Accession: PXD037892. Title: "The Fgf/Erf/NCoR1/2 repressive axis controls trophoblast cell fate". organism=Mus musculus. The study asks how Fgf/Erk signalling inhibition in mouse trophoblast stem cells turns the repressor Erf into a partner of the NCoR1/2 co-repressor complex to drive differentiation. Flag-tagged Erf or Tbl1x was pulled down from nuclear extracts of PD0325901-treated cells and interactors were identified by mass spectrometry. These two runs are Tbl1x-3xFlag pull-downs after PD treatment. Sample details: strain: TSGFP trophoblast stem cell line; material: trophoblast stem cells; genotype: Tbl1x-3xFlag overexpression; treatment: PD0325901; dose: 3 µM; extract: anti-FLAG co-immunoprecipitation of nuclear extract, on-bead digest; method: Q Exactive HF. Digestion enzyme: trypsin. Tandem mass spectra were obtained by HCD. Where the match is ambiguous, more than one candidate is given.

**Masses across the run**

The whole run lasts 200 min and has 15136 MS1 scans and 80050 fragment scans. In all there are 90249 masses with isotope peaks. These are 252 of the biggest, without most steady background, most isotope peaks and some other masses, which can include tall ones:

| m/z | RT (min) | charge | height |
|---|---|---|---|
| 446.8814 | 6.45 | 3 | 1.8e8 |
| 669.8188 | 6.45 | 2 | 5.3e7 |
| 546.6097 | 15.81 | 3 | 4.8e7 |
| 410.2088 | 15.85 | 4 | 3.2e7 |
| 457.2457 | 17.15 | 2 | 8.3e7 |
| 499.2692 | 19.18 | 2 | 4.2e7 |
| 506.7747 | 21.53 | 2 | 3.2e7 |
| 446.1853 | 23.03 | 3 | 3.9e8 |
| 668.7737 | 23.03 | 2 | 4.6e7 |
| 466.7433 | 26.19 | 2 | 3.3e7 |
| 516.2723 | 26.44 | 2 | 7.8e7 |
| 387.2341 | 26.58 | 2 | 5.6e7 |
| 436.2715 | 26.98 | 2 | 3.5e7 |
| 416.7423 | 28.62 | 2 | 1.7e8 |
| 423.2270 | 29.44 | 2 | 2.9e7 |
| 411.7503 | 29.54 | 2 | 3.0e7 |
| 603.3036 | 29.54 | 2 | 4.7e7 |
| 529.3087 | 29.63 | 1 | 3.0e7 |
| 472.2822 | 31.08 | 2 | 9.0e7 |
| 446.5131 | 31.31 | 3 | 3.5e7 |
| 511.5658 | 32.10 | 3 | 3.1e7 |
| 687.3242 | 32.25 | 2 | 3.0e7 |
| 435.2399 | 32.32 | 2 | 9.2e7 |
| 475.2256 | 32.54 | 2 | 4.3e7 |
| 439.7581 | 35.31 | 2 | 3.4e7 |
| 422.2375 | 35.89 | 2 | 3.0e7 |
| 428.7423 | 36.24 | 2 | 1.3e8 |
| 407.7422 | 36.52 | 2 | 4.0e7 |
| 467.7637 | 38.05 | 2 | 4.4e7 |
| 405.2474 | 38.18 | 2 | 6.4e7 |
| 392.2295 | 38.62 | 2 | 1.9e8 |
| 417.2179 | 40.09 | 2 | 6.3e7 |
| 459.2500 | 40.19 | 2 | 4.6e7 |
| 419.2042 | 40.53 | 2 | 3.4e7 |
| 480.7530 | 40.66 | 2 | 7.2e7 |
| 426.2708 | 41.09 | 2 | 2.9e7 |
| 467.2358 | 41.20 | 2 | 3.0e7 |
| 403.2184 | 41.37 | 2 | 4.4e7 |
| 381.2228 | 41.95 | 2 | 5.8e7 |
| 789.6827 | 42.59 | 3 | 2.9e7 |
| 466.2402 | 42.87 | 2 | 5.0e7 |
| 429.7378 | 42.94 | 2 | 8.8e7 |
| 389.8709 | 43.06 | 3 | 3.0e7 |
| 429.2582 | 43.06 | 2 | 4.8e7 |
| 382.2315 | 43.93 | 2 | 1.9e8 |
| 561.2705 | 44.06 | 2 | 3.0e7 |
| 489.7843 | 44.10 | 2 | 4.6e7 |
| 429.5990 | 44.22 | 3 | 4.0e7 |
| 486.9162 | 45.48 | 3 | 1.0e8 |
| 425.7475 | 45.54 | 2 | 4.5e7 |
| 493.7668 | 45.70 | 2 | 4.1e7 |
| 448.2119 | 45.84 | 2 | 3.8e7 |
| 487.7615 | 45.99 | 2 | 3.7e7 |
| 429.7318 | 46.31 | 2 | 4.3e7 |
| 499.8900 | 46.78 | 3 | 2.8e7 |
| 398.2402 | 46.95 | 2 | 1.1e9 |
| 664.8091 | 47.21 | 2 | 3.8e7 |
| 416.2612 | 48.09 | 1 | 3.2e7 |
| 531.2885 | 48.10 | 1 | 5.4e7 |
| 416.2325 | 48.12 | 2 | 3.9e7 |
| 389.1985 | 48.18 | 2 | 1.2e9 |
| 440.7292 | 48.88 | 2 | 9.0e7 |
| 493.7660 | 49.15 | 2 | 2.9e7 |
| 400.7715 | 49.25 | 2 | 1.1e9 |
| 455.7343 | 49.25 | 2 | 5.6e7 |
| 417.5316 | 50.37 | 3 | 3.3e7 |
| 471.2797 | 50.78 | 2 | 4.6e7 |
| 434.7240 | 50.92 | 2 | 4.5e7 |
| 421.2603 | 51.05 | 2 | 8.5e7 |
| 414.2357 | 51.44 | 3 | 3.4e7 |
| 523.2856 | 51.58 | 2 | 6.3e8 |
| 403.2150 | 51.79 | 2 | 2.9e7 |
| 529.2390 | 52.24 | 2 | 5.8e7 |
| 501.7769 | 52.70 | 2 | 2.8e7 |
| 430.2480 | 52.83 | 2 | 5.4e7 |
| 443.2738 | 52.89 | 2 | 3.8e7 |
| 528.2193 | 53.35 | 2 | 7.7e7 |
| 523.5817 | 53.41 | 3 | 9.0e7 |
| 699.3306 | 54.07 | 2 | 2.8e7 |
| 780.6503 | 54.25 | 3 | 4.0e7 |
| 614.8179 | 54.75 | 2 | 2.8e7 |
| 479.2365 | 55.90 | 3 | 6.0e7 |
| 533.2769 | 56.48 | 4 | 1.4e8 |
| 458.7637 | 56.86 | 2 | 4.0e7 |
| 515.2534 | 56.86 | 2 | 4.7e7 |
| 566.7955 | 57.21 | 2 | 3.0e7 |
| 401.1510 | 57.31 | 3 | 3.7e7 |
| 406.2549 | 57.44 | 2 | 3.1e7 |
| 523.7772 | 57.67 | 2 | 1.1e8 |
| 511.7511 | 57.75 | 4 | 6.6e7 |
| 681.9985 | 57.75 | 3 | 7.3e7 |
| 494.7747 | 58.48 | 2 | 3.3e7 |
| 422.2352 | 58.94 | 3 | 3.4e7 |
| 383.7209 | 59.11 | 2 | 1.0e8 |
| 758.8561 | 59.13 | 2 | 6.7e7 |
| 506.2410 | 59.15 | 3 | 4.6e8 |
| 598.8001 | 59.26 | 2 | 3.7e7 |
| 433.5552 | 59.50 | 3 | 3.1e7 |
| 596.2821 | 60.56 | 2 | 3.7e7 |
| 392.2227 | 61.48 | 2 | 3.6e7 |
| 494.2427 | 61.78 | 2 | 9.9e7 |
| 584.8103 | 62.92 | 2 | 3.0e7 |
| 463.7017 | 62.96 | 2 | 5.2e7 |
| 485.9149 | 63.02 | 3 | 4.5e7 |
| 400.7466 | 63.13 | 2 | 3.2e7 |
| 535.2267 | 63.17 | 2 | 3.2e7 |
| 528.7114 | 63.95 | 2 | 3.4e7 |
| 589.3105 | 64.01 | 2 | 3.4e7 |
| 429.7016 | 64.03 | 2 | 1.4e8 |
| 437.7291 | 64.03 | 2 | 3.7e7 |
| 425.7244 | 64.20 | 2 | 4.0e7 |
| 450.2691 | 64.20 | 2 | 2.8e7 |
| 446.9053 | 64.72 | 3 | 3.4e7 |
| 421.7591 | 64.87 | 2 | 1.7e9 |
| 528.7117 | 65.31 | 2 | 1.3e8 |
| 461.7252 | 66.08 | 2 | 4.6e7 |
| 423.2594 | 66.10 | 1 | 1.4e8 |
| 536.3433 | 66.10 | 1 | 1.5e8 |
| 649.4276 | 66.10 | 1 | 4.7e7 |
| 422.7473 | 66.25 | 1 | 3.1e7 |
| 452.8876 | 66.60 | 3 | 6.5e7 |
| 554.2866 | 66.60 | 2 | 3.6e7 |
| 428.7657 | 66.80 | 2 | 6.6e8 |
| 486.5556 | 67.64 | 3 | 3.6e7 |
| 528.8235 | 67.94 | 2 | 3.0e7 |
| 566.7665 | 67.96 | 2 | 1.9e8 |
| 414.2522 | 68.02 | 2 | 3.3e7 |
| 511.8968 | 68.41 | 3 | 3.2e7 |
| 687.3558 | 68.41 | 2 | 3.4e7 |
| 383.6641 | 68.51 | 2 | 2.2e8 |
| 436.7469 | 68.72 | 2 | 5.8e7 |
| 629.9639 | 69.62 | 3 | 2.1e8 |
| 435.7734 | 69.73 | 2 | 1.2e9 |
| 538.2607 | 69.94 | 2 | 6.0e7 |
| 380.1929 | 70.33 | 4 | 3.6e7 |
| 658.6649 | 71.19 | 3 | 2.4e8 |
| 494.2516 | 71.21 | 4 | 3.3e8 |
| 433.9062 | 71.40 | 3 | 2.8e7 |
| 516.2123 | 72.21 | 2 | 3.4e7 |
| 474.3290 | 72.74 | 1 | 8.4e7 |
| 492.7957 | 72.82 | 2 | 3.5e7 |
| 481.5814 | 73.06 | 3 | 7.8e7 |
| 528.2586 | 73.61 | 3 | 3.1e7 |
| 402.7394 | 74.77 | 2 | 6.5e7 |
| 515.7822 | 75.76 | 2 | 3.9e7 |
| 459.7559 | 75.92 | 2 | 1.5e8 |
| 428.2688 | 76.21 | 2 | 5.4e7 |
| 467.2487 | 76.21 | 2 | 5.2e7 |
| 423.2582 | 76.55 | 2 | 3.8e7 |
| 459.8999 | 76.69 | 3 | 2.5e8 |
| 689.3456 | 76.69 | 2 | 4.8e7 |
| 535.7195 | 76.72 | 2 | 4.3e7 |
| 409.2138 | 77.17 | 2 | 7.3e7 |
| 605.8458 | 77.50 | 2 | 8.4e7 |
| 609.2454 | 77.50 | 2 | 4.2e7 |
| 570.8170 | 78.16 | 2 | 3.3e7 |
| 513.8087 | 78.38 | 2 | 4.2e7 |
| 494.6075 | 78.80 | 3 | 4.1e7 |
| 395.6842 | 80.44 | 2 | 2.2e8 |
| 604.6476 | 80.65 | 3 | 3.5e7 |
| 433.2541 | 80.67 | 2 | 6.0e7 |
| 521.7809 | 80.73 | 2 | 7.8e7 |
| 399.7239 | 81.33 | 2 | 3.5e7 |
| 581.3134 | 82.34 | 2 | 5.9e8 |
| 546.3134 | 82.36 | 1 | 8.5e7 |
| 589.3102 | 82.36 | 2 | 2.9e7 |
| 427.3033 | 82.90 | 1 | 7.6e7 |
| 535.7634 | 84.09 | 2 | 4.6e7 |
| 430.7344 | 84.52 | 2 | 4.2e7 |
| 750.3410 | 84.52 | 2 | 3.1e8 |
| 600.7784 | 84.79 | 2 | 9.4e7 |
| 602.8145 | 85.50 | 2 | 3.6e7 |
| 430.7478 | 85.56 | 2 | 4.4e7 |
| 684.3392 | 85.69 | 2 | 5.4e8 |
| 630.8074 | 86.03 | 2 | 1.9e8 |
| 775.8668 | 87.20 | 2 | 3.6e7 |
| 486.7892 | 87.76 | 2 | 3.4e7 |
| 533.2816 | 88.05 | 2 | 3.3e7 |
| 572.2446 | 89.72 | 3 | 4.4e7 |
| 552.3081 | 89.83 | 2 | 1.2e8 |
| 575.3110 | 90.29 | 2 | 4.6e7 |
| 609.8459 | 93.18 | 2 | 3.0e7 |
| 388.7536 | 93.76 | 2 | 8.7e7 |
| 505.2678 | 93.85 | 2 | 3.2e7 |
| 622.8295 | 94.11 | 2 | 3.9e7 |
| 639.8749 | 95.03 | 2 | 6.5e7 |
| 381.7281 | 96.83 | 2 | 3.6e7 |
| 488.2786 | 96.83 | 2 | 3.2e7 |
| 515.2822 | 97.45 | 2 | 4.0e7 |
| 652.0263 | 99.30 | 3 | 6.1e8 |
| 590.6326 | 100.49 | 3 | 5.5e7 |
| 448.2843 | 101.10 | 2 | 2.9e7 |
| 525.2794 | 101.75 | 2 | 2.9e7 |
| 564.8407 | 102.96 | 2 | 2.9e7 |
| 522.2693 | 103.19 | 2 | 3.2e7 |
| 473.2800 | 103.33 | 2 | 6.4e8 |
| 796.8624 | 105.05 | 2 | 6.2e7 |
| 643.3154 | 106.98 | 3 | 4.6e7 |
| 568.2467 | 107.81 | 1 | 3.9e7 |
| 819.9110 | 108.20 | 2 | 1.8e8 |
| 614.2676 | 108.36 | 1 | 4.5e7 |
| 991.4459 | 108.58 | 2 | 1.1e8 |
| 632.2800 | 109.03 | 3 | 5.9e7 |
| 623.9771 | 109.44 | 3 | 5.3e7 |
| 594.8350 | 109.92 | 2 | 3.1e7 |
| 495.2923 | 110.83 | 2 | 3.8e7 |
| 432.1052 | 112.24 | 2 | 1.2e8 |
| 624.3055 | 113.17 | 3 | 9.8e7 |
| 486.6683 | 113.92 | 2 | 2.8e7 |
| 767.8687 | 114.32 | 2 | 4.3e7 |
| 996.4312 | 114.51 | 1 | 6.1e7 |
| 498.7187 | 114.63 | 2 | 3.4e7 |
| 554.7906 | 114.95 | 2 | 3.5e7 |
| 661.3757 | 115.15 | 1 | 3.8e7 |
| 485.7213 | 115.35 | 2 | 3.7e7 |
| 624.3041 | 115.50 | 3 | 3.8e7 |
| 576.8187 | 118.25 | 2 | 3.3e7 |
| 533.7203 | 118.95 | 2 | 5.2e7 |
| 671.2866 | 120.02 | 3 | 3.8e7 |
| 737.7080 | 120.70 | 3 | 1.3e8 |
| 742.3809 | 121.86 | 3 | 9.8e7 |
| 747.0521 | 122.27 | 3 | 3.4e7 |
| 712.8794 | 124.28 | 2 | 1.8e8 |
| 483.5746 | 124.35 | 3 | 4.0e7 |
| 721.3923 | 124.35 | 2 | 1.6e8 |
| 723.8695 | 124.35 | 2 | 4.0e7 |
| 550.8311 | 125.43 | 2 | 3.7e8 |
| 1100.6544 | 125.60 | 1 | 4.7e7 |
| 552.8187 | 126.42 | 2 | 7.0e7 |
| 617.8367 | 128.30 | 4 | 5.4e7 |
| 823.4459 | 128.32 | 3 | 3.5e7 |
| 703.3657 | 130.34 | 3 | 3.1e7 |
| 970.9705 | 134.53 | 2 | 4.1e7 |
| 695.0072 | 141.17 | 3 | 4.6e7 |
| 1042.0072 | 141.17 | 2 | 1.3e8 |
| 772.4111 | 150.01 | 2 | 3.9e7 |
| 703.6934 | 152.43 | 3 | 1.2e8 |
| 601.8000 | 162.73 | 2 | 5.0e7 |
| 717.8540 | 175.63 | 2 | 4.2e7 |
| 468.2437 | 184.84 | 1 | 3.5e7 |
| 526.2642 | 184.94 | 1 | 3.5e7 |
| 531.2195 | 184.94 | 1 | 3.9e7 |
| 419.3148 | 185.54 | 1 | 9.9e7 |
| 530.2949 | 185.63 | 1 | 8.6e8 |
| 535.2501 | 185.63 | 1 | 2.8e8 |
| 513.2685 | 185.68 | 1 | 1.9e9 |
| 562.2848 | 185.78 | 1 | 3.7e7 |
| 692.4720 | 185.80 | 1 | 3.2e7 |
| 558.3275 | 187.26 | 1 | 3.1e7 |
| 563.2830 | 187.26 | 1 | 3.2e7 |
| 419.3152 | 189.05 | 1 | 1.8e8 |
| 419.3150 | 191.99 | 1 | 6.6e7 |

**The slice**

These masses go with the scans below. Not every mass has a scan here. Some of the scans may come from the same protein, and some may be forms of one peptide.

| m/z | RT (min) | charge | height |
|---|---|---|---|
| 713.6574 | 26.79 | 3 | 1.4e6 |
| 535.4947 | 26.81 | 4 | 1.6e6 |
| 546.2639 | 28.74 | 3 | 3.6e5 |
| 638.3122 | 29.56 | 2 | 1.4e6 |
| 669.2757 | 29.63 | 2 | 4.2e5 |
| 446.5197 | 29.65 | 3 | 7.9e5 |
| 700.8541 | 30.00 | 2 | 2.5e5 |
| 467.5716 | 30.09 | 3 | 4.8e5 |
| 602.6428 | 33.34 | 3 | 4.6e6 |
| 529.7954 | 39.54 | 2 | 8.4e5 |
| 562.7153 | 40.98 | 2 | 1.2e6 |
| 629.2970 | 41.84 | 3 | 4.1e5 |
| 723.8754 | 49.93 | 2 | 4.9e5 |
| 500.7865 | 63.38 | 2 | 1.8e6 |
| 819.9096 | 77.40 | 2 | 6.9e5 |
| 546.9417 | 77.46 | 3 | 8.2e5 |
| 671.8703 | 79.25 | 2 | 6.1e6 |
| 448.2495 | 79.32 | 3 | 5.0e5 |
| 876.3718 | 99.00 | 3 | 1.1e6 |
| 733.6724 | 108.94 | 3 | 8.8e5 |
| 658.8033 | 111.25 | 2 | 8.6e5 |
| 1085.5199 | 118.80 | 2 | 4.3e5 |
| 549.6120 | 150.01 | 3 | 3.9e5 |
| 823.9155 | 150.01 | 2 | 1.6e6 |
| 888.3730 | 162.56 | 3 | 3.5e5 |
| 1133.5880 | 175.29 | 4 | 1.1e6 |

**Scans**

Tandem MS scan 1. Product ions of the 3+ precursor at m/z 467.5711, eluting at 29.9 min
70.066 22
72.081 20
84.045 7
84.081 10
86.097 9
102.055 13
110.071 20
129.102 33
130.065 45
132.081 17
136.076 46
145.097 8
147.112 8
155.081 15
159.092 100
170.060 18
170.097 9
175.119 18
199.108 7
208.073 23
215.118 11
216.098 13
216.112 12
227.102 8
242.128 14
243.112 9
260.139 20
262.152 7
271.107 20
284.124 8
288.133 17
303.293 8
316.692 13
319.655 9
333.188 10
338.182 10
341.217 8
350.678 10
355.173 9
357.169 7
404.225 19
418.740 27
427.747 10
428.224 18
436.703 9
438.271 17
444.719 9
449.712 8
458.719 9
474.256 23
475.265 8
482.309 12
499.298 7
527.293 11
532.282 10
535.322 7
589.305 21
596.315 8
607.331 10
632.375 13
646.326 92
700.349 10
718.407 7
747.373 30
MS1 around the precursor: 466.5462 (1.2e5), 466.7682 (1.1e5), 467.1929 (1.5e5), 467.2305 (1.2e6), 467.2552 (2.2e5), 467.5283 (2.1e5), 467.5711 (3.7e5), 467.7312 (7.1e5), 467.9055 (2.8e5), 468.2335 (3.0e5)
Assigned peaks:
- y1+ +K, 147.112
- y4+ +PTE, 474.256
- y6+ +PE, 700.349
- y6++, 350.678
- b4+, 428.224
- b5+ +V, 527.293
- y1-H2O+, 129.102
- b6-H2O+, 596.315
- a5+, 499.298
- imm. P, 70.066
- imm. V, 72.081
- imm. E-H2O, 84.045
- imm. K-NH3, 84.081
- imm. E, 102.055
Assignment: RSPSVSSPEPTEK (high)

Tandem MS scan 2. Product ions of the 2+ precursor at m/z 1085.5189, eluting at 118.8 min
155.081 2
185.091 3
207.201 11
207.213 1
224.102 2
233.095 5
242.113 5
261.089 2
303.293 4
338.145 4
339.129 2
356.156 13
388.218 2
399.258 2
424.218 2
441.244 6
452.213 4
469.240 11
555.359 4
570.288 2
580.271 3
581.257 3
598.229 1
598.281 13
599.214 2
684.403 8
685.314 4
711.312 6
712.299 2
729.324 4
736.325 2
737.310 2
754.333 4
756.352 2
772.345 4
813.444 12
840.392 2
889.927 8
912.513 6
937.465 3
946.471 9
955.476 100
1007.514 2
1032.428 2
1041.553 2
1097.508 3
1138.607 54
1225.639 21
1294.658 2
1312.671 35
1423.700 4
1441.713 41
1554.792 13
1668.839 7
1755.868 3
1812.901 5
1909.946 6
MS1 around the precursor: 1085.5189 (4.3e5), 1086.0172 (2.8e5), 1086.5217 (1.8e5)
Assigned peaks:
- y4+, 399.258
- y5+ +R, 555.359
- y6+ +E, 684.403
- y7+ +E, 813.444
- y8+ +V, 912.513
- y9+ +E, 1041.553
- y10+ +P, 1138.607
- y11+ +S, 1225.639
- y12+ +S, 1312.671
- y13+ +E, 1441.713
- y14+ +I, 1554.792
- y15+ +N, 1668.839
- y16+ +S, 1755.868
- y17+ +G, 1812.901
- y18+ +P, 1909.946
- y18++, 955.476
- b2+ +EM, 261.089
- b7+, 729.324
- b10+ +ESS, 1032.428
- y12-H2O+, 1294.658
- y13-H2O+, 1423.700
- y18-H2O++, 946.471
- b6-H2O+, 598.229
- b6-NH3+, 599.214
- b7-H2O+, 711.312
- b7-NH3+, 712.299
- a2+, 233.095
- PG internal, 155.081
- SP internal, 185.091
- PGS-H2O internal, 224.102
- PGS internal, 242.113
- PGSN internal, 356.156
- PGSNI internal, 469.240
- PGSNIE internal, 598.281
Assignment: EMPGSNIESSPEVEERPAVL (very high)

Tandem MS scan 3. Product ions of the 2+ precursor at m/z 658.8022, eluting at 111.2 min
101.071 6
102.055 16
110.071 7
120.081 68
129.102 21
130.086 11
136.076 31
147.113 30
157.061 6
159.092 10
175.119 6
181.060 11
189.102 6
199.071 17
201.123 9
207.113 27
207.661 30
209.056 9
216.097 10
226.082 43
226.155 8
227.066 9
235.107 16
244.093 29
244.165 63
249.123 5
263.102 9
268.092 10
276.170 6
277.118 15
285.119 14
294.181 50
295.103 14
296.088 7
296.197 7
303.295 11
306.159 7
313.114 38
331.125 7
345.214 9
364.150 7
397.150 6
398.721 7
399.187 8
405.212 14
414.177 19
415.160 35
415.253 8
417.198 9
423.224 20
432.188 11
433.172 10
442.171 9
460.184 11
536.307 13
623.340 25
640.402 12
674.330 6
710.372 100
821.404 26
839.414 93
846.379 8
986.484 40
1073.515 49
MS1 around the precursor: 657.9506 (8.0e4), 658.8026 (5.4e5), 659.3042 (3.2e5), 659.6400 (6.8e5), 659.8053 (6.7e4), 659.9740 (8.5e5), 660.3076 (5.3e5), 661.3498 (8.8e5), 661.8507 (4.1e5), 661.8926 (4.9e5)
Assigned peaks:
- y1+ +K, 147.113
- y2+ +F, 294.181
- y3+ +E, 423.224
- y4+ +L, 536.307
- y5+ +S, 623.340
- y6+ +S, 710.372
- y7+ +E, 839.414
- y8+ +F, 986.484
- y9+ +S, 1073.515
- b2+ +EN, 244.093
- b3+ +S, 331.125
- y1-H2O+, 129.102
- y1-NH3+, 130.086
- y2-H2O+, 276.170
- y3-H2O+, 405.212
- y7-H2O+, 821.404
- b2-H2O+, 226.082
- b2-NH3+, 227.066
- b3-H2O+, 313.114
- b4-H2O+, 460.184
- a1+, 102.055
- a2+, 216.097
- SL internal, 201.123
- SF-CO internal, 207.113
- SF internal, 235.107
- FE-CO internal, 249.123
- FE internal, 277.118
- SFE internal, 364.150
- ESSL internal, 417.198
- imm. F, 120.081
Assignment: ENSFESSLEFK (very high)

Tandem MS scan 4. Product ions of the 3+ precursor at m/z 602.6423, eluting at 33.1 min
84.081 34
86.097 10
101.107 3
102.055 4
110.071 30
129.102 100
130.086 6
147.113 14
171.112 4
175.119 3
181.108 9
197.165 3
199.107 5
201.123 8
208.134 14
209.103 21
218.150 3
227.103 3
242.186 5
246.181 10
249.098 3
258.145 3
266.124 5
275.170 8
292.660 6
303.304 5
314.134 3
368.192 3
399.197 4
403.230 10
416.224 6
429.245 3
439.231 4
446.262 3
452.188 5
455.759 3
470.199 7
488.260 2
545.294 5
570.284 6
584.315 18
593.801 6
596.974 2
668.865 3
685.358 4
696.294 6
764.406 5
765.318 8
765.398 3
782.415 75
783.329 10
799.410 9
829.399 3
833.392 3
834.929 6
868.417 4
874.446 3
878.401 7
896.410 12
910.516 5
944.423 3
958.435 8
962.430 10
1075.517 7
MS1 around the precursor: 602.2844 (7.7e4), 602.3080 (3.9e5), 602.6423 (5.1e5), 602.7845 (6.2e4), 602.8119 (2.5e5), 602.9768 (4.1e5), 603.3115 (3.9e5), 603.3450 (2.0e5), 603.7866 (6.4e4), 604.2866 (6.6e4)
Assigned peaks:
- y1+ +R, 175.119
- y4+ +PGS, 416.224
- y6+ +PA, 584.315
- y6++, 292.660
- y7+ +T, 685.358
- y8+ +P, 782.415
- y9+ +K, 910.516
- y9++, 455.759
- y13++, 668.865
- y16++ +SSS, 799.410
- y17++ +A, 834.929
- b2+ +HA, 209.103
- b5+ +SSS, 470.199
- b7+ +PE, 696.294
- b8+ +S, 783.329
- b9+ +L, 896.410
- y4-NH3+, 399.197
- y8-H2O+, 764.406
- b5-H2O+, 452.188
- b8-H2O+, 765.318
- b9-H2O+, 878.401
- a2+, 181.108
- a9+, 868.417
- PT-CO internal, 171.112
- PT internal, 199.107
- SL internal, 201.123
- PE internal, 227.103
- SPE internal, 314.134
- imm. K-NH3, 84.081
- imm. L/I, 86.097
- imm. K, 101.107
- imm. E, 102.055
- imm. H, 110.071
Assignment: HASSSPESLKPTPAPGSR (very high)
Looks chimeric with: KLEEEEAEVK (2+), giving y1+ 147.113, b2+ 242.186, y2+ 246.181, y4+ 446.262, y7+ 833.392, b8+ 958.435, y8+ 962.430, y9+ 1075.517

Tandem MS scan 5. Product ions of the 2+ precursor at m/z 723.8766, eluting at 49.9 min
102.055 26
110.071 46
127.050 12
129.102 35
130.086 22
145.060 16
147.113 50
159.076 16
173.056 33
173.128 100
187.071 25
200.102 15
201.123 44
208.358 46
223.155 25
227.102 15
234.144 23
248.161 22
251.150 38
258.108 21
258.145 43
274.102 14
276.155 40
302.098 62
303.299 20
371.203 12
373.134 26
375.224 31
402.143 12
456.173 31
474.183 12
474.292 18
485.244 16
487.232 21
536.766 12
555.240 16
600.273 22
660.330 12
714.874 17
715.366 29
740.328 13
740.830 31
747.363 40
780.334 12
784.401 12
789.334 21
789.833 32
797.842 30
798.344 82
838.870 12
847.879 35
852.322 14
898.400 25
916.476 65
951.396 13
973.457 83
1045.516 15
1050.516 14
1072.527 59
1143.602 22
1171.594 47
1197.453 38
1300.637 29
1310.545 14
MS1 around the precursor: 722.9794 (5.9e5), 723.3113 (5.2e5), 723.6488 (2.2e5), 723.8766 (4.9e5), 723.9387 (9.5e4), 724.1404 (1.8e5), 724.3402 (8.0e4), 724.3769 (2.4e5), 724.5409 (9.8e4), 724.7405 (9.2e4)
Assigned peaks:
- y1+ +K, 147.113
- y2+ +E, 276.155
- y3+ +V, 375.224
- y4+ +V, 474.292
- b6+, 660.330
- b7+ +S, 747.363
- b9+ +PE, 973.457
- b9++, 487.232
- b10+ +V, 1072.527
- b10++, 536.766
- b11+ +V, 1171.594
- b12+ +E, 1300.637
- y1-H2O+, 129.102
- y1-NH3+, 130.086
- y2-H2O+, 258.145
- a11+, 1143.602
- parent-H2O++, 714.874
- parent-NH3++, 715.366
- imm. E, 102.055
Assignment: RSSSELSPEVVEK (very high)

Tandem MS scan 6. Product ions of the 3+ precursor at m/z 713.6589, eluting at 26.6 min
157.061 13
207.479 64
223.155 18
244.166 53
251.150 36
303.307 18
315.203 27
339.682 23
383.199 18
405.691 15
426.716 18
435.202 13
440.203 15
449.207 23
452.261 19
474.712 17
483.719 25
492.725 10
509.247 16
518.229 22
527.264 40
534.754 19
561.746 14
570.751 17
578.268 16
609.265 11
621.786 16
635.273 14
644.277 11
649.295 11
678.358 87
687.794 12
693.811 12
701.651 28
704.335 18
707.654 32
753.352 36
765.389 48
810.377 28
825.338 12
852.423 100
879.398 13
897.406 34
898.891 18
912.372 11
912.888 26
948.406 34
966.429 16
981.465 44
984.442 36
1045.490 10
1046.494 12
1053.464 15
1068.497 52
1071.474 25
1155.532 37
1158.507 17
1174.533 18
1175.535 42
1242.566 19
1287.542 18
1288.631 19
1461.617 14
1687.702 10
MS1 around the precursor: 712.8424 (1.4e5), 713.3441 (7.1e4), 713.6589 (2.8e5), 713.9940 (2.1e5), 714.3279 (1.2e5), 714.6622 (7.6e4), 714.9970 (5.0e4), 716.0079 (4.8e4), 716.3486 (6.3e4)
Assigned peaks:
- y2+ +PK, 244.166
- y3+ +A, 315.203
- y4+ +H, 452.261
- y6+ +PE, 678.358
- y6++, 339.682
- y7+ +S, 765.389
- y7++, 383.199
- y8+ +S, 852.423
- y8++, 426.716
- y9+ +E, 981.465
- y10+ +S, 1068.497
- y10++, 534.754
- y11+ +S, 1155.532
- y11++, 578.268
- y12+ +S, 1242.566
- y12++, 621.786
- y14++ +GS, 693.811
- b5+, 527.264
- b7+ +PE, 753.352
- b8+ +G, 810.377
- b8++, 405.691
- b9+ +S, 897.406
- b9++, 449.207
- b10+ +S, 984.442
- b10++, 492.725
- b11+ +S, 1071.474
- b12+ +S, 1158.507
- b13+ +E, 1287.542
- b13++, 644.277
- b14++ +S, 687.794
- b15+ +S, 1461.617
- b17+ +PE, 1687.702
- b18++ +H, 912.888
- b19++ +A, 948.406
- b5-H2O+, 509.247
- b9-H2O+, 879.398
- b9-H2O++, 440.203
- b10-H2O+, 966.429
- b10-H2O++, 483.719
- b11-H2O+, 1053.464
- b12-H2O++, 570.751
- b13-H2O++, 635.273
- parent-H2O+++, 707.654
- PEHA internal, 435.202
Assignment: ERGPSPEGSSSSESSPEHAPK (high)

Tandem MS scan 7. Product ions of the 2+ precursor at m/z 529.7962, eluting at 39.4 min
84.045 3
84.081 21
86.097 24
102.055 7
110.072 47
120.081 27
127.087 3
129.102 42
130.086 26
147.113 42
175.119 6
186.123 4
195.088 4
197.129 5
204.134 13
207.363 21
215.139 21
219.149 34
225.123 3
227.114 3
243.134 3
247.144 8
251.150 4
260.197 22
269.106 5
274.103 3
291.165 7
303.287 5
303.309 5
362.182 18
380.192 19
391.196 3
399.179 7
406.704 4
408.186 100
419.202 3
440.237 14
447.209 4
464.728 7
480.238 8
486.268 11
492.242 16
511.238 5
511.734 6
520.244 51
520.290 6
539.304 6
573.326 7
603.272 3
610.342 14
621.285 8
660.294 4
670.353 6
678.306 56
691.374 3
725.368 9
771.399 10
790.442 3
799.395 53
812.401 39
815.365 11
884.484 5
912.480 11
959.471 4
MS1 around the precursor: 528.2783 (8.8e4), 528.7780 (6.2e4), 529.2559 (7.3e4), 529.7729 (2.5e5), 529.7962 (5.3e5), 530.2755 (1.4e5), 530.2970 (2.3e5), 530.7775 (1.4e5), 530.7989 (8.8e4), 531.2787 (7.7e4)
Assigned peaks:
- y1+ +K, 147.113
- y2+ +L, 260.197
- y5+ +PSE, 573.326
- b4+, 486.268
- b6+ +PS, 670.353
- b7+ +E, 799.395
- b8+ +L, 912.480
- y1-H2O+, 129.102
- y1-NH3+, 130.086
- b2-NH3+, 227.114
- b7-H2O++, 391.196
- a7+, 771.399
- a8+, 884.484
- imm. E-H2O, 84.045
- imm. K-NH3, 84.081
- imm. L/I, 86.097
- imm. E, 102.055
Assignment: SRLEPSELK (high)

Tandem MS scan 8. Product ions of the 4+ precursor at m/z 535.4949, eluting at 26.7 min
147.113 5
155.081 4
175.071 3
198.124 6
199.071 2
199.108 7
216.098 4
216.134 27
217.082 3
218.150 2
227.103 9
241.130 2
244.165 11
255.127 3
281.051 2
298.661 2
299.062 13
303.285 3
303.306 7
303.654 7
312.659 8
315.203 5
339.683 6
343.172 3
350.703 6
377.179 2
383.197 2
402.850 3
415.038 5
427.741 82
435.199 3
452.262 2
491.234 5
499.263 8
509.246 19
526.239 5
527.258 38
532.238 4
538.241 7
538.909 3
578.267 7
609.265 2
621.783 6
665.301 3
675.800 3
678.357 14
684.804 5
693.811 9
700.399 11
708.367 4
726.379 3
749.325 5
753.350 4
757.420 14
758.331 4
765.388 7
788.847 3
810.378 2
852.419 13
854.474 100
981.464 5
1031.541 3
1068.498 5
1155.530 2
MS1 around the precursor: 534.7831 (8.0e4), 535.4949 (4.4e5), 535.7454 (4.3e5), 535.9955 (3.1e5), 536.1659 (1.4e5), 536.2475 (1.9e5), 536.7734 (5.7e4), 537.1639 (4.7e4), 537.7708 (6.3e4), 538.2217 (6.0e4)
The same neutral mass as scan 6, in a different charge state and at about the same time. Shared peaks include that scan's y7++, y8+, y9+, y10+, y11+, y11++, y12++ and y14++.
Assigned peaks:
- y1+ +K, 147.113
- y2+ +P, 244.165
- y3+ +A, 315.203
- y4+ +H, 452.262
- y6+ +PE, 678.357
- y6++, 339.683
- y7+ +S, 765.388
- y7++, 383.197
- y8+ +S, 852.419
- y9+ +E, 981.464
- y9++, 491.234
- y10+ +S, 1068.498
- y11+ +S, 1155.530
- y11++, 578.267
- y12++ +S, 621.783
- y13++ +S, 665.301
- y14++ +G, 693.811
- y15++ +E, 758.331
- y16+++ +P, 538.241
- b3+ +ERG, 343.172
- b5+ +PS, 527.258
- b6++ +P, 312.659
- b7+ +E, 753.350
- b7++, 377.179
- b8+ +G, 810.378
- y10-NH3++, 526.239
- y14-H2O++, 684.804
- y15-H2O++, 749.325
- b5-H2O+, 509.246
- b5-H2O++, 255.127
- b6-H2O++, 303.654
- a5+, 499.263
- PEHA internal, 435.199
Assignment: ERGPSPEGSSSSESSPEHAPK (very high)

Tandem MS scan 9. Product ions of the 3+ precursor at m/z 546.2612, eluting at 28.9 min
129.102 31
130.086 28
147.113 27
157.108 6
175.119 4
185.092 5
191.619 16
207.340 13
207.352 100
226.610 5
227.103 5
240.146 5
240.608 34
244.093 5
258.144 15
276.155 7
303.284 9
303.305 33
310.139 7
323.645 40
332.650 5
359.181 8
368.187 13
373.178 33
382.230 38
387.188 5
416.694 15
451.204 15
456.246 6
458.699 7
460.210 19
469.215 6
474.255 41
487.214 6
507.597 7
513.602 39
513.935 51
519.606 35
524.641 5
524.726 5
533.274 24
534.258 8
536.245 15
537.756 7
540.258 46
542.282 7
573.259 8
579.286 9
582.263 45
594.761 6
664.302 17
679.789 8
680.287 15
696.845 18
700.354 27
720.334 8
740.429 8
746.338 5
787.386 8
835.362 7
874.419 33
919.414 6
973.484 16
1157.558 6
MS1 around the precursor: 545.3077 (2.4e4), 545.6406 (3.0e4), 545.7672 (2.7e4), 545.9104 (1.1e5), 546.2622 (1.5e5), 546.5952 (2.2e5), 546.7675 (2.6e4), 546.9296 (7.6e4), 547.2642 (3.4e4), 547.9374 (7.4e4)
Relative to scan 1, the neutral mass is about 236.07 Da heavier. Recurring here: that scan's y1+, y4+ and y6+.
Assigned peaks:
- y1+ +K, 147.113
- y2+ +E, 276.155
- y4+ +PT, 474.255
- y6+ +PE, 700.354
- y7+ +S, 787.386
- y8+ +S, 874.419
- y9+ +V, 973.484
- y11+ +PS, 1157.558
- y11++, 579.286
- b2++ +RR, 157.108
- b3++ +S[Phospho], 240.608
- b5++ +PS, 332.650
- b8++ +VSS, 469.215
- b10++ +PE, 582.263
- y1-H2O+, 129.102
- y1-NH3+, 130.086
- y2-H2O+, 258.144
- y4-H2O+, 456.246
- b3-H3PO4+, 382.230
- b3-H3PO4++, 191.619
- b4-H3PO4++, 240.146
- b5-H2O++, 323.645
- b6-NH3+, 746.338
- b6-H2O++, 373.178
- b7-H2O++, 416.694
- b8-H2O+, 919.414
- b8-H2O++, 460.210
- b10-H3PO4++, 533.274
- b10-H2O++, 573.259
- b13-H3PO4++, 696.845
- parent-H3PO4+++, 513.602
- parent-H2O+++, 540.258
- PS internal, 185.092
- PE internal, 227.103
- parent-H3PO4+++ isotope, 513.935
Assignment: RRS[Phospho]PSVSSPEPTEK (very high)

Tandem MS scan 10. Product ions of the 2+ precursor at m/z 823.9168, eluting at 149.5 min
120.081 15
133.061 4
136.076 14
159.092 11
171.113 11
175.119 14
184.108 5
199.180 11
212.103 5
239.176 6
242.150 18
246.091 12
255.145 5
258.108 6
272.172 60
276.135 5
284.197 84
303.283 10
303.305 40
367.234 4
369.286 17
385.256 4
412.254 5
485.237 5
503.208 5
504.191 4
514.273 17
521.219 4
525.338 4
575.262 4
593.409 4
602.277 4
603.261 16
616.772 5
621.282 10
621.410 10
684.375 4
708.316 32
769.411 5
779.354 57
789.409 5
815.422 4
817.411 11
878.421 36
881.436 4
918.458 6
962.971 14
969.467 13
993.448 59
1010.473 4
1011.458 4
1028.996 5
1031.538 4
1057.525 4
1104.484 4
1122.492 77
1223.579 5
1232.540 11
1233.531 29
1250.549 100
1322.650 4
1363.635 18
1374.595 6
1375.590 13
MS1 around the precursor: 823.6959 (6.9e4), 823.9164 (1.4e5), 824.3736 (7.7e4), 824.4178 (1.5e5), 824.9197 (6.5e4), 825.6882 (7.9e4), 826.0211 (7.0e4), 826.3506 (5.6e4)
Assigned peaks:
- y1+ +R, 175.119
- y2+ +P, 272.172
- y3+ +I, 385.256
- y5+ +SC[Methylthio], 621.282
- y6+ +S, 708.316
- y7+ +A, 779.354
- y8+ +V, 878.421
- y9+ +D, 993.448
- y10+ +E, 1122.492
- y11+ +Q, 1250.549
- y12+ +I, 1363.635
- b2+ +LG, 171.113
- b3+ +L, 284.197
- b5+ +IQ, 525.338
- b7+ +ED, 769.411
- y2-NH3+, 255.145
- y10-H2O+, 1104.484
- y11-H2O+, 1232.540
- y11-NH3+, 1233.531
- y11-H2O++, 616.772
- IQ internal, 242.150
- QE internal, 258.108
- GLIQ internal, 412.254
Assignment: LGLIQEDVASSC[Methylthio]IPR (very high)

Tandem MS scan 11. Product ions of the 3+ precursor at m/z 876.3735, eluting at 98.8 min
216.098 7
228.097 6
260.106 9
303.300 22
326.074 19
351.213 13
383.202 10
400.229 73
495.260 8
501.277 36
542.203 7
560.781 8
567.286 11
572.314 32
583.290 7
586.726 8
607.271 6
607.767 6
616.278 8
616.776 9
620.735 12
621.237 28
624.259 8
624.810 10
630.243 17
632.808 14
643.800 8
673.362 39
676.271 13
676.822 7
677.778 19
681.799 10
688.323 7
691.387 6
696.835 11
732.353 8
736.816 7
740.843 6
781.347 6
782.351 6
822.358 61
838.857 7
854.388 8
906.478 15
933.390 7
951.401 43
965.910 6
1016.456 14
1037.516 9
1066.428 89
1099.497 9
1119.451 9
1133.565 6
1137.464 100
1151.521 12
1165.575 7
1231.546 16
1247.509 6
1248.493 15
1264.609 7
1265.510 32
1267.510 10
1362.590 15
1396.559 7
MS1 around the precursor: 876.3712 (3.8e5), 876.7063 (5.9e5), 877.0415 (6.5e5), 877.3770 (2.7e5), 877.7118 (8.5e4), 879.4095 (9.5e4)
Assigned peaks:
- y3+ +PQR, 400.229
- y4+ +T, 501.277
- y5+ +A, 572.314
- y6+ +T, 673.362
- y7+ +C[Methylthio], 822.358
- y8+ +E, 951.401
- y9+ +D, 1066.428
- y10+ +A, 1137.464
- y12+ +MQ, 1396.559
- y21++, 1151.521
- b3+ +SGT[Phospho], 326.074
- b10+, 1016.456
- b12+ +TN, 1231.546
- b12++, 616.278
- b13+ +M, 1362.590
- b13++, 681.799
- b15++ +QA, 781.347
- b16++ +D, 838.857
- y3-NH3+, 383.202
- y8-H2O+, 933.390
- y10-H2O+, 1119.451
- y11-H2O+, 1247.509
- y11-NH3+, 1248.493
- y11-H2O++, 624.259
- b3-H3PO4+, 228.097
- b11-H2O+, 1099.497
- b12-H3PO4+, 1133.565
- b12-H3PO4++, 567.286
- b12-H2O++, 607.271
- b12-NH3++, 607.767
- b13-H3PO4+, 1264.609
- b13-H3PO4++, 632.808
- b14-H3PO4++, 696.835
- b14-H2O++, 736.816
- b15-H3PO4++, 732.353
- b17-H3PO4++, 854.388
- TN internal, 216.098
- MQ internal, 260.106
- PPR internal, 351.213
- b12++ isotope, 616.776
Assignment: SGT[Phospho]PPRPGSVTNMQADEC[Methylthio]TATPQR (moderate) / S[Phospho]GTPPRPGSVTNMQADEC[Methylthio]TATPQR (very low)
Localization is not certain.

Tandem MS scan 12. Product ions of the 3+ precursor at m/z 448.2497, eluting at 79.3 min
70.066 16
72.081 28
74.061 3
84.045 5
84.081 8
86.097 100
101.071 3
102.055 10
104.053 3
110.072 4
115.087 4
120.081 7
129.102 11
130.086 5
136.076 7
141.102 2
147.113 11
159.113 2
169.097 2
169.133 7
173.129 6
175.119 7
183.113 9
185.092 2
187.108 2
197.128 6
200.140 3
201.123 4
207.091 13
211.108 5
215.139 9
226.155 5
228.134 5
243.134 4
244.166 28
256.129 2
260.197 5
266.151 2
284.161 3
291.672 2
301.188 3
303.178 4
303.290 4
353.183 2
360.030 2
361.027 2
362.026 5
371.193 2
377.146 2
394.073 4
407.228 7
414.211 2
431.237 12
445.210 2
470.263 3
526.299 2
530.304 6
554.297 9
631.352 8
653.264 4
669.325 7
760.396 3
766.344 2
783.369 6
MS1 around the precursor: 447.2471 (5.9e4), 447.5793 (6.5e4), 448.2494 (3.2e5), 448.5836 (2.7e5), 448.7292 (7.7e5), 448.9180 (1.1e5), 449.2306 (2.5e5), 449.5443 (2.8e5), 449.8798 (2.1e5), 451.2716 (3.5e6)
Assigned peaks:
- y1+ +R, 175.119
- y2+ +Q, 303.178
- y3+ +Q, 431.237
- y4+ +V, 530.304
- y5+ +T, 631.352
- y6+ +E, 760.396
- b2+ +VS, 187.108
- b4+ +SP, 371.193
- b5+ +V, 470.263
- y3-NH3+, 414.211
- y9-H2O++, 526.299
- b2-H2O+, 169.097
- b3-H2O+, 256.129
- b4-H2O+, 353.183
- a2+, 159.113
- PV-CO internal, 169.133
- TV-CO internal, 173.129
- TV-H2O internal, 183.113
- SP internal, 185.092
- PV internal, 197.128
- VQ-CO internal, 200.140
- TV internal, 201.123
- LE-CO internal, 215.139
- VQ internal, 228.134
- LE internal, 243.134
- SPV-H2O internal, 266.151
- SPV internal, 284.161
- imm. P, 70.066
- imm. V, 72.081
- imm. T, 74.061
- imm. E-H2O, 84.045
- imm. L/I, 86.097
- imm. Q, 101.071
- imm. E, 102.055
Assignment: VSSPVLETVQQR (very high)

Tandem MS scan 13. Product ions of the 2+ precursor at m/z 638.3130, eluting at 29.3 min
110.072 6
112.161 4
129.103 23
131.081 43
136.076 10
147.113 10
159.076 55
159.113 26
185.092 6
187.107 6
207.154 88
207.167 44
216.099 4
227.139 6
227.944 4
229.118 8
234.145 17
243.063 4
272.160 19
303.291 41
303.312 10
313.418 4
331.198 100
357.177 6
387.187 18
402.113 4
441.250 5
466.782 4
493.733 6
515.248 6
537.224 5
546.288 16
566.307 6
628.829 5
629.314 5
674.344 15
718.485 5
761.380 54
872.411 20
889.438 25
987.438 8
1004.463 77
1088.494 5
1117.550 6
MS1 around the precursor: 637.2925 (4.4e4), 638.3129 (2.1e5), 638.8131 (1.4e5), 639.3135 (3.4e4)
Assigned peaks:
- y1+ +K, 147.113
- y2+ +S, 234.145
- y3+ +P, 331.198
- y5+ +SQ, 546.288
- y6+ +Q, 674.344
- y7+ +S, 761.380
- y8+ +Q, 889.438
- y9+ +D, 1004.463
- y10+ +L, 1117.550
- b2+ +SA, 159.076
- b3+ +L, 272.160
- b4+ +D, 387.187
- b5+ +Q, 515.248
- y1-H2O+, 129.103
- y4-H2O+, 441.250
- y8-NH3+, 872.411
- y9-NH3+, 987.438
- y9-H2O++, 493.733
- a2+, 131.081
- PS internal, 185.092
- QS internal, 216.099
- LD internal, 229.118
- LDQ internal, 357.177
Assignment: SALDQSQSQPSK (very high)

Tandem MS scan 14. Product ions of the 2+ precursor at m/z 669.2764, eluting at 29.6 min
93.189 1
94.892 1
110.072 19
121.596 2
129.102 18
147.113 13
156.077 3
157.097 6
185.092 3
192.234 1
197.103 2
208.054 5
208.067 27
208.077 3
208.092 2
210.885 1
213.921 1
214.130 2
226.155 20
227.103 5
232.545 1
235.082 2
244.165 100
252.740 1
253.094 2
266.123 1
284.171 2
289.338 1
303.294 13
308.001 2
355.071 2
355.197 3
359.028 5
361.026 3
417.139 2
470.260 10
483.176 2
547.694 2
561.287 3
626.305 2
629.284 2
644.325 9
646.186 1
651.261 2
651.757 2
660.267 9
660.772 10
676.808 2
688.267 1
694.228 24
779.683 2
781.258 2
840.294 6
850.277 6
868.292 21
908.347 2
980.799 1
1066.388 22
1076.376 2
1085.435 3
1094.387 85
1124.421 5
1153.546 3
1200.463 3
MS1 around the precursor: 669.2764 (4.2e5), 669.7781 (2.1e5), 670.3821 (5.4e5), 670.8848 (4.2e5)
Assigned peaks:
- y1+ +K, 147.113
- y2+ +P, 244.165
- y4+ +PE, 470.260
- y6+ +SS, 644.325
- y8+ +C[Methylthio]D, 908.347
- y10+ +SE, 1124.421
- b2+ +GR, 214.130
- b6+, 694.228
- b7+ +S, 781.258
- b8+ +S, 868.292
- b9++ +P, 483.176
- b10+ +E, 1094.387
- b10++, 547.694
- y1-H2O+, 129.102
- y2-H2O+, 226.155
- y3-H2O+, 355.197
- b2-NH3+, 197.103
- b8-H2O+, 850.277
- b10-H2O+, 1076.376
- a8+, 840.294
- a10+, 1066.388
- parent-H2O++, 660.267
- SP-CO internal, 157.097
- SP internal, 185.092
- PE internal, 227.103
- parent-H2O++ isotope, 660.772
Assignment: GRSEC[Methylthio]DSSPEPK (very high)

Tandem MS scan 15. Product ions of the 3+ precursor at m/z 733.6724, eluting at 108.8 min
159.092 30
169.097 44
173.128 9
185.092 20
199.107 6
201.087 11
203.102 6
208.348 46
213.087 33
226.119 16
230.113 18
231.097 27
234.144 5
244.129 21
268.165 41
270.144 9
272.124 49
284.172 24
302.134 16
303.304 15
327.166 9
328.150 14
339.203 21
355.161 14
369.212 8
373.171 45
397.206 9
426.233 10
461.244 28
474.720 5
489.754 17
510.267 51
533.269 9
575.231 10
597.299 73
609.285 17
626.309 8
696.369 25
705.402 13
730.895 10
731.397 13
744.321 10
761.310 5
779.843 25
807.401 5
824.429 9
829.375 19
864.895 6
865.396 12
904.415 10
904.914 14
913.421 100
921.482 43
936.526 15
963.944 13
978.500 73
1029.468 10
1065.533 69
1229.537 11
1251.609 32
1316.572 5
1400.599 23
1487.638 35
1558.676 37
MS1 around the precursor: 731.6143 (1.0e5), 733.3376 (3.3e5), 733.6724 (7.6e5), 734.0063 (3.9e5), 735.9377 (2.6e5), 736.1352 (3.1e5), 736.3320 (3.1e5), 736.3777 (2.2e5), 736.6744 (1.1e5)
Assigned peaks:
- y2+ +HK, 284.172
- y4+ +PE, 510.267
- y5+ +S, 597.299
- y6+ +V, 696.369
- y7+ +Q, 824.429
- y8+ +P, 921.482
- y8++, 461.244
- y9+ +G, 978.500
- y9++, 489.754
- y10+ +S, 1065.533
- y10++, 533.269
- y11+ +W, 1251.609
- y11++, 626.309
- y12+ +C[Methylthio], 1400.599
- y13+ +S, 1487.638
- y13++, 744.321
- y14+ +A, 1558.676
- y14++, 779.843
- y15++ +V, 829.375
- y16++ +A, 864.895
- y17++ +P, 913.421
- y18++ +T, 963.944
- b3+ +AAE, 272.124
- b4+ +T, 373.171
- y7-NH3+, 807.401
- y17-H2O++, 904.415
- y17-NH3++, 904.914
- b4-H2O+, 355.161
- a3+, 244.129
- PA internal, 169.097
- SP internal, 185.092
- TP internal, 199.107
- AE internal, 201.087
- ET-CO internal, 203.102
- ET-H2O internal, 213.087
- PQ internal, 226.119
- ET internal, 231.097
- PAV internal, 268.165
- TPA internal, 270.144
- AET internal, 302.134
- ETP internal, 328.150
- PAVA internal, 339.203
- TPAV internal, 369.212
- PAVAS internal, 426.233
- PAVASC[Methylthio] internal, 575.231
- imm. W, 159.092
- y16++ isotope, 865.396
Assignment: AAETPAVASC[Methylthio]WSGPQVSPEHK as its M+1 isotope (very high)

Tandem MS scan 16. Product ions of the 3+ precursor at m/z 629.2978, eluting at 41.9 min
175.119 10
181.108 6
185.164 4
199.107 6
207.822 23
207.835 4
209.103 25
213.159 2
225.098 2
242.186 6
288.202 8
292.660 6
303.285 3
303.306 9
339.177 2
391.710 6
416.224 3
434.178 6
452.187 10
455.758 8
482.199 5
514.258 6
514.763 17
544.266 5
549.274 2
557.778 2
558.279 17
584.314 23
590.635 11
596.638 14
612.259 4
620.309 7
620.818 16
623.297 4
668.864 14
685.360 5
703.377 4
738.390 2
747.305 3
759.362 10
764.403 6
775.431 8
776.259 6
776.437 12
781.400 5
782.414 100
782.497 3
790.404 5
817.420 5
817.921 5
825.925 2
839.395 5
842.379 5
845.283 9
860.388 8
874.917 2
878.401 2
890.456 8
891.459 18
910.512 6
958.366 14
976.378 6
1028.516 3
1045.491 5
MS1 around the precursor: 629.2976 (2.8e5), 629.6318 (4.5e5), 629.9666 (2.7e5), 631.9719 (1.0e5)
Relative to scan 4, the neutral mass is about 79.97 Da heavier. The peaks in common include that scan's y4+, y6+, y6++, y7+, y8+, y9+, y9++ and y13++. Shifted by that mass, divided by the ion's charge: scan 4's b7+ to 776.259, b9+ to 976.378, y16++ to 839.395, y17++ to 874.917.
Assigned peaks:
- y1+ +R, 175.119
- y4+ +PGS, 416.224
- y6+ +PA, 584.314
- y6++, 292.660
- y7+ +T, 685.360
- y8+ +P, 782.414
- y8++, 391.710
- y9+ +K, 910.512
- y9++, 455.758
- y13++, 668.864
- y16++ +SSS[Phospho], 839.395
- y17++ +A, 874.917
- b2+ +HA, 209.103
- b7+, 776.259
- b9+ +SL, 976.378
- y8-H2O+, 764.403
- y14-H3PO4++, 703.377
- y16-H3PO4++, 790.404
- y17-H3PO4++, 825.925
- b5-H3PO4+, 452.187
- b8-H2O+, 845.283
- b9-H3PO4+, 878.401
- b9-H2O+, 958.366
- a2+, 181.108
- parent-H3PO4+++, 596.638
- parent-H2O+++, 623.297
- PT internal, 199.107
- LK internal, 242.186
Assignment: HASSS[Phospho]PESLKPTPAPGSR (high)

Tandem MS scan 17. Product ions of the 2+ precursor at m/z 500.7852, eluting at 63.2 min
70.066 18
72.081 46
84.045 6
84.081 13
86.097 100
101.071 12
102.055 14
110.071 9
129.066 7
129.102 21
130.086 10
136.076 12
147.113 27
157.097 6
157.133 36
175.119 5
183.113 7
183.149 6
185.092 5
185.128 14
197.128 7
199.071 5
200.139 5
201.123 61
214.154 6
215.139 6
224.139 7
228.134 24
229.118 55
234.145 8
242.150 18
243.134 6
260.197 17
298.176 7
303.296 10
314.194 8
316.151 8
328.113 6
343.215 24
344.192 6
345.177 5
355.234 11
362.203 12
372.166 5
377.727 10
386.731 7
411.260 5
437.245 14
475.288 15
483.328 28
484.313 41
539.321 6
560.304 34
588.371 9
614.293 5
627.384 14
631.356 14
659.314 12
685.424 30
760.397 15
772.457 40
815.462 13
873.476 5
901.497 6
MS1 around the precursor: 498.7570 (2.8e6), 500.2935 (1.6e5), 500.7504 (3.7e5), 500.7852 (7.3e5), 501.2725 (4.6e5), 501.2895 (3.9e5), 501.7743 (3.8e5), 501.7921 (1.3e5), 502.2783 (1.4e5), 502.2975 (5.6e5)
Assigned peaks:
- y1+ +K, 147.113
- y2+ +S, 234.145
- y3+ +Q, 362.203
- y4+ +L, 475.288
- y5+ +L, 588.371
- y6+ +P, 685.424
- y6++, 343.215
- y7+ +S, 772.457
- y7++, 386.731
- y8+ +E, 901.497
- b2+ +VE, 229.118
- b3+ +S, 316.151
- y1-H2O+, 129.102
- y1-NH3+, 130.086
- y3-H2O+, 344.192
- y3-NH3+, 345.177
- y7-H2O++, 377.727
- a2+, 201.123
- SP-CO internal, 157.097
- SP internal, 185.092
- LQ-CO internal, 214.154
- LQ internal, 242.150
- SPL internal, 298.176
- LLQ internal, 355.234
- SPLL internal, 411.260
- PLLQS internal, 539.321
- imm. P, 70.066
- imm. V, 72.081
- imm. E-H2O, 84.045
- imm. K-NH3, 84.081
- imm. L/I, 86.097
- imm. Q, 101.071
- imm. E, 102.055
Assignment: VESPLLQSK (very high)

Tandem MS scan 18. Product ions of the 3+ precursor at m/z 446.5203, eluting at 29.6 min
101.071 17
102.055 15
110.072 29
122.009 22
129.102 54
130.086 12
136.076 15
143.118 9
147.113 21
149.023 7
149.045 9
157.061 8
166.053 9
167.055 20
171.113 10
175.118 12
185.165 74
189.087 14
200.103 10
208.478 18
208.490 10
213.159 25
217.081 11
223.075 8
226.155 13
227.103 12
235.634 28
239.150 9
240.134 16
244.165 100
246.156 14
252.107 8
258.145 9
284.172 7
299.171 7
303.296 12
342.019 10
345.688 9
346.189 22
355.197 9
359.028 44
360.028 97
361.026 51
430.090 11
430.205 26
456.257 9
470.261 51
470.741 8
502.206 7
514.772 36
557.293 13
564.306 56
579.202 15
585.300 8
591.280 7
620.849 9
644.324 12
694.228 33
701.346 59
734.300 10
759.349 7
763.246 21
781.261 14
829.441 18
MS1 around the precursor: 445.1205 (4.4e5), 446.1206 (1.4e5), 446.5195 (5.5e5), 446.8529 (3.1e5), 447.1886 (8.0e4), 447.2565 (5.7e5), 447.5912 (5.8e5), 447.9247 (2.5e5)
Same neutral mass as scan 14, at another charge and at about the same time. Shared peaks include scan 14's b6+, b7+, y1+, y2+, y4+ and y6+.
Assigned peaks:
- y1+ +K, 147.113
- y2+ +P, 244.165
- y4+ +PE, 470.261
- y4++, 235.634
- y5+ +S, 557.293
- y6+ +S, 644.324
- y7+ +D, 759.349
- b4+, 430.205
- b5+ +C[Methylthio], 579.202
- b6+ +D, 694.228
- b7+ +S, 781.261
- y1-H2O+, 129.102
- y1-NH3+, 130.086
- y2-H2O+, 226.155
- y3-H2O+, 355.197
- b7-H2O+, 763.246
- imm. E, 102.055
Assignment: GRSEC[Methylthio]DSSPEPK (very high)

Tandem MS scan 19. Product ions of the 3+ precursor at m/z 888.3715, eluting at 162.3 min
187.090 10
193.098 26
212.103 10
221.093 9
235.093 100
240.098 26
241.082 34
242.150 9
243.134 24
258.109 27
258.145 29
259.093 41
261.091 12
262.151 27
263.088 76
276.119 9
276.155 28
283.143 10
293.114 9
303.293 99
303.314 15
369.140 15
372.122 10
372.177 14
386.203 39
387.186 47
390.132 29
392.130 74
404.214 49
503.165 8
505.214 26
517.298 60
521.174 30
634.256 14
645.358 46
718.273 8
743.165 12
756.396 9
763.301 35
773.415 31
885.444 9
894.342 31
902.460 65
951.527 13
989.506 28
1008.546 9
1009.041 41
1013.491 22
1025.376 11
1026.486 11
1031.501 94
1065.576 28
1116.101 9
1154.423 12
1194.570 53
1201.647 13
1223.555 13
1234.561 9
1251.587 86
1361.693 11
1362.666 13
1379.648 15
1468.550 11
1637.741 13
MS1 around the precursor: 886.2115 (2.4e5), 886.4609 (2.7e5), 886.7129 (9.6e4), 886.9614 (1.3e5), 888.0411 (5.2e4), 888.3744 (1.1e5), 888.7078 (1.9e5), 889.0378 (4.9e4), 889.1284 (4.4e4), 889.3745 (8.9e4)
Assigned peaks:
- y2+ +EK, 276.155
- y3+ +Q, 404.214
- y4+ +I, 517.298
- y5+ +Q, 645.358
- y6+ +Q, 773.415
- y7+ +E, 902.460
- y8+ +E, 1031.501
- y9+ +Y, 1194.570
- y10+ +G, 1251.587
- y11+ +Q, 1379.648
- y13+ +EE, 1637.741
- b2+ +C[Methylthio]L, 263.088
- b3+ +E, 392.130
- b4+ +L, 505.214
- b5+ +E, 634.256
- b6+ +E, 763.301
- b7+ +M, 894.342
- b8+ +M, 1025.376
- b9+ +E, 1154.423
- b12+ +EQG, 1468.550
- y2-H2O+, 258.145
- y3-H2O+, 386.203
- y3-NH3+, 387.186
- y6-NH3+, 756.396
- y8-H2O+, 1013.491
- y10-NH3+, 1234.561
- a2+, 235.093
- GY-CO internal, 193.098
- GY internal, 221.093
- EQ-H2O internal, 240.098
- EE-H2O internal, 241.082
- QI internal, 242.150
- LE internal, 243.134
- EQ internal, 258.109
- EE internal, 259.093
- EM internal, 261.091
- YE internal, 293.114
- EEM-H2O internal, 372.122
- ELE internal, 372.177
- EEM internal, 390.132
- EEMM internal, 521.174
Assignment: C[Methylthio]LELEEMMEEQGYEEQQIQEK as its M+1 isotope (very high)

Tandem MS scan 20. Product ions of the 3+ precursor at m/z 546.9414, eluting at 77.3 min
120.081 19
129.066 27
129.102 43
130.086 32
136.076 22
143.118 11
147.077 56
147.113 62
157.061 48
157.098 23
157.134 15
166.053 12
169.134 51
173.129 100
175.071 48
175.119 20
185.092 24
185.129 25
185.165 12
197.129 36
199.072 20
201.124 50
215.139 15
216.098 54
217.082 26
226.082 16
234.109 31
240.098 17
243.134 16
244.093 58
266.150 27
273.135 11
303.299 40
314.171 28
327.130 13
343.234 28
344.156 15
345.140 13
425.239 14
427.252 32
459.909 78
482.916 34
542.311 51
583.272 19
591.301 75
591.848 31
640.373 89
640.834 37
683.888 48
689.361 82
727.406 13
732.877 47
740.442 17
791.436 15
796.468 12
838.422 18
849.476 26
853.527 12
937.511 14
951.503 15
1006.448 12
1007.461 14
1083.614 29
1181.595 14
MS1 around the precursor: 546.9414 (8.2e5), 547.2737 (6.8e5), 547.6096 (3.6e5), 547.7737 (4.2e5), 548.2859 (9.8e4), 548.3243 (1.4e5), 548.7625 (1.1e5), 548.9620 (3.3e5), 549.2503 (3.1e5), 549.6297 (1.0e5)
Assigned peaks:
- y1+ +K, 147.113
- y3+ +PV, 343.234
- y7+, 838.422
- y8+ +L, 951.503
- y10+ +TE, 1181.595
- y10++, 591.301
- y11++ +V, 640.834
- y12++ +P, 689.361
- y12+++, 459.909
- y13++ +S, 732.877
- b2+ +SS, 175.071
- y1-H2O+, 129.102
- y1-NH3+, 130.086
- y7-H3PO4+, 740.442
- y8-H3PO4+, 853.527
- y10-H3PO4+, 1083.614
- y10-H3PO4++, 542.311
- y11-H3PO4++, 591.848
- y12-H3PO4++, 640.373
- y13-H3PO4++, 683.888
- y14-H3PO4++, 727.406
- b2-H2O+, 157.061
- b3-H2O+, 244.093
- a2+, 147.077
- a3+, 234.109
- SP-CO internal, 157.098
- PV-CO internal, 169.134
- VT-CO internal, 173.129
- SP internal, 185.092
- PV internal, 197.129
- VT internal, 201.124
- LT internal, 215.139
- EL internal, 243.134
Assignment: SSSPVTELTARS[Phospho]PVK (high)

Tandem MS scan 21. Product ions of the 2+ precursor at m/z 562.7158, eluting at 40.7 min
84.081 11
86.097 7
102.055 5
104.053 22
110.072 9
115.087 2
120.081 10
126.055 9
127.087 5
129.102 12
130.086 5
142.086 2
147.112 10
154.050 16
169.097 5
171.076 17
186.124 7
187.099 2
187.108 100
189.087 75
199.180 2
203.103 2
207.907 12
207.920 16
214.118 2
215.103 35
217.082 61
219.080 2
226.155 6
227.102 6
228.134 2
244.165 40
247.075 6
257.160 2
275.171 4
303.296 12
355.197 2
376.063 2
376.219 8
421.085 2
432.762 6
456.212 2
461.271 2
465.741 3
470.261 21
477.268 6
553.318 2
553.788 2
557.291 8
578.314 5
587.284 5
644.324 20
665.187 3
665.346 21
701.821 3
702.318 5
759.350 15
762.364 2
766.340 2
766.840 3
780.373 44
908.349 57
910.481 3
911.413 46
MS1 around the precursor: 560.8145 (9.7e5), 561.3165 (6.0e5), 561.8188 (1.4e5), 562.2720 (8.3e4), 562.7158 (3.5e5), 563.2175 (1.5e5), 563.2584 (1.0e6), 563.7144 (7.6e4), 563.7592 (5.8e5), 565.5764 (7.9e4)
Compared with scan 14, this peptide measures about 213.12 Da lighter. The peaks in common include scan 14's y1+, y2+, y4+, y6+ and y8+.
Assigned peaks:
- y1+ +K, 147.112
- y2+ +P, 244.165
- y4+ +PE, 470.261
- y5+ +S, 557.291
- y6+ +S, 644.324
- y7+ +D, 759.350
- y8+ +C[Methylthio], 908.349
- b2+ +SE, 217.082
- y1-H2O+, 129.102
- y1-NH3+, 130.086
- y2-H2O+, 226.155
- y3-H2O+, 355.197
- a2+, 189.087
- imm. K-NH3, 84.081
- imm. E, 102.055
Assignment: SEC[Methylthio]DSSPEPK (very high)

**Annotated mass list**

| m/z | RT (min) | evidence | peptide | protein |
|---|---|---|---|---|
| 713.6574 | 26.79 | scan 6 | ERGPSPEGSSSSESSPEHAPK | Srrm2 |
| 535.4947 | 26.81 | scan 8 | ERGPSPEGSSSSESSPEHAPK | Srrm2 |
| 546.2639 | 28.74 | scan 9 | RRS[Phospho]PSVSSPEPTEK | Srrm2 |
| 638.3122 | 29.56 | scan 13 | SALDQSQSQPSK | Srrm2 |
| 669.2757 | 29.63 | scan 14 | GRSEC[Methylthio]DSSPEPK | Srrm2 |
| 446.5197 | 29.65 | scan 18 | GRSEC[Methylthio]DSSPEPK | Srrm2 |
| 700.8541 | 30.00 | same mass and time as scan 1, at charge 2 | RSPSVSSPEPTEK | Srrm2 |
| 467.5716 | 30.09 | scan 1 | RSPSVSSPEPTEK | Srrm2 |
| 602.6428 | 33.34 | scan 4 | HASSSPESLKPTPAPGSR | Srrm2 |
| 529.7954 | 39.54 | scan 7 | SRLEPSELK | Srrm2 |
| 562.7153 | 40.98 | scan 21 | SEC[Methylthio]DSSPEPK | Srrm2 |
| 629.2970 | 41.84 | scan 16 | HASSS[Phospho]PESLKPTPAPGSR | Srrm2 |
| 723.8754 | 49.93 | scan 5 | RSSSELSPEVVEK | Srrm2 |
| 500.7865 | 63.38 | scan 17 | VESPLLQSK | Srrm2 |
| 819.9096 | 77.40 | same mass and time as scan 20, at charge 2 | SSSPVTELTARS[Phospho]PVK | Srrm2 |
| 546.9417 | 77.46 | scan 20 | SSSPVTELTARS[Phospho]PVK | Srrm2 |
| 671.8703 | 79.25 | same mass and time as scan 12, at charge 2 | VSSPVLETVQQR | Srrm2 |
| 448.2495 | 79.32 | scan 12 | VSSPVLETVQQR | Srrm2 |
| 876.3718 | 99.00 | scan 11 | SGT[Phospho]PPRPGSVTNMQADEC[Methylthio]TATPQR (site uncertain) | Srrm2 |
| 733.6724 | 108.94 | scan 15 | AAETPAVASC[Methylthio]WSGPQVSPEHK as its M+1 isotope | Srrm2 |
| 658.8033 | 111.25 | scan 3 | ENSFESSLEFK | Srrm2 |
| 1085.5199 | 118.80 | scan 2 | EMPGSNIESSPEVEERPAVL | Srrm2 |
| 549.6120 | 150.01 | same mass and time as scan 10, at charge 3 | LGLIQEDVASSC[Methylthio]IPR | Srrm2 |
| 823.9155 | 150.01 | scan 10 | LGLIQEDVASSC[Methylthio]IPR | Srrm2 |
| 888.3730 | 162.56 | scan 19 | C[Methylthio]LELEEMMEEQGYEEQQIQEK as its M+1 isotope | Srrm2 |
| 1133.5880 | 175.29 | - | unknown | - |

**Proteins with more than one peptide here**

- Scans 1, 2, 3, 4, 5, 6, 7, 8, 9, 10, 11, 12, 13, 14, 15, 16, 17, 18, 19, 20 and 21: 18 peptides of Serine/arginine repetitive matrix protein 2 (Srrm2, Q8BTI8). These scans cover residues 70-90, 431-448, 821-844, 1046-1054, 1066-1080, 1122-1130, 1133-1147, 1221-1273, 1282-1292, 1337-1349, 1358-1369, 1432-1443, 1600-1620 and 1681-1694 of its 2703 residues.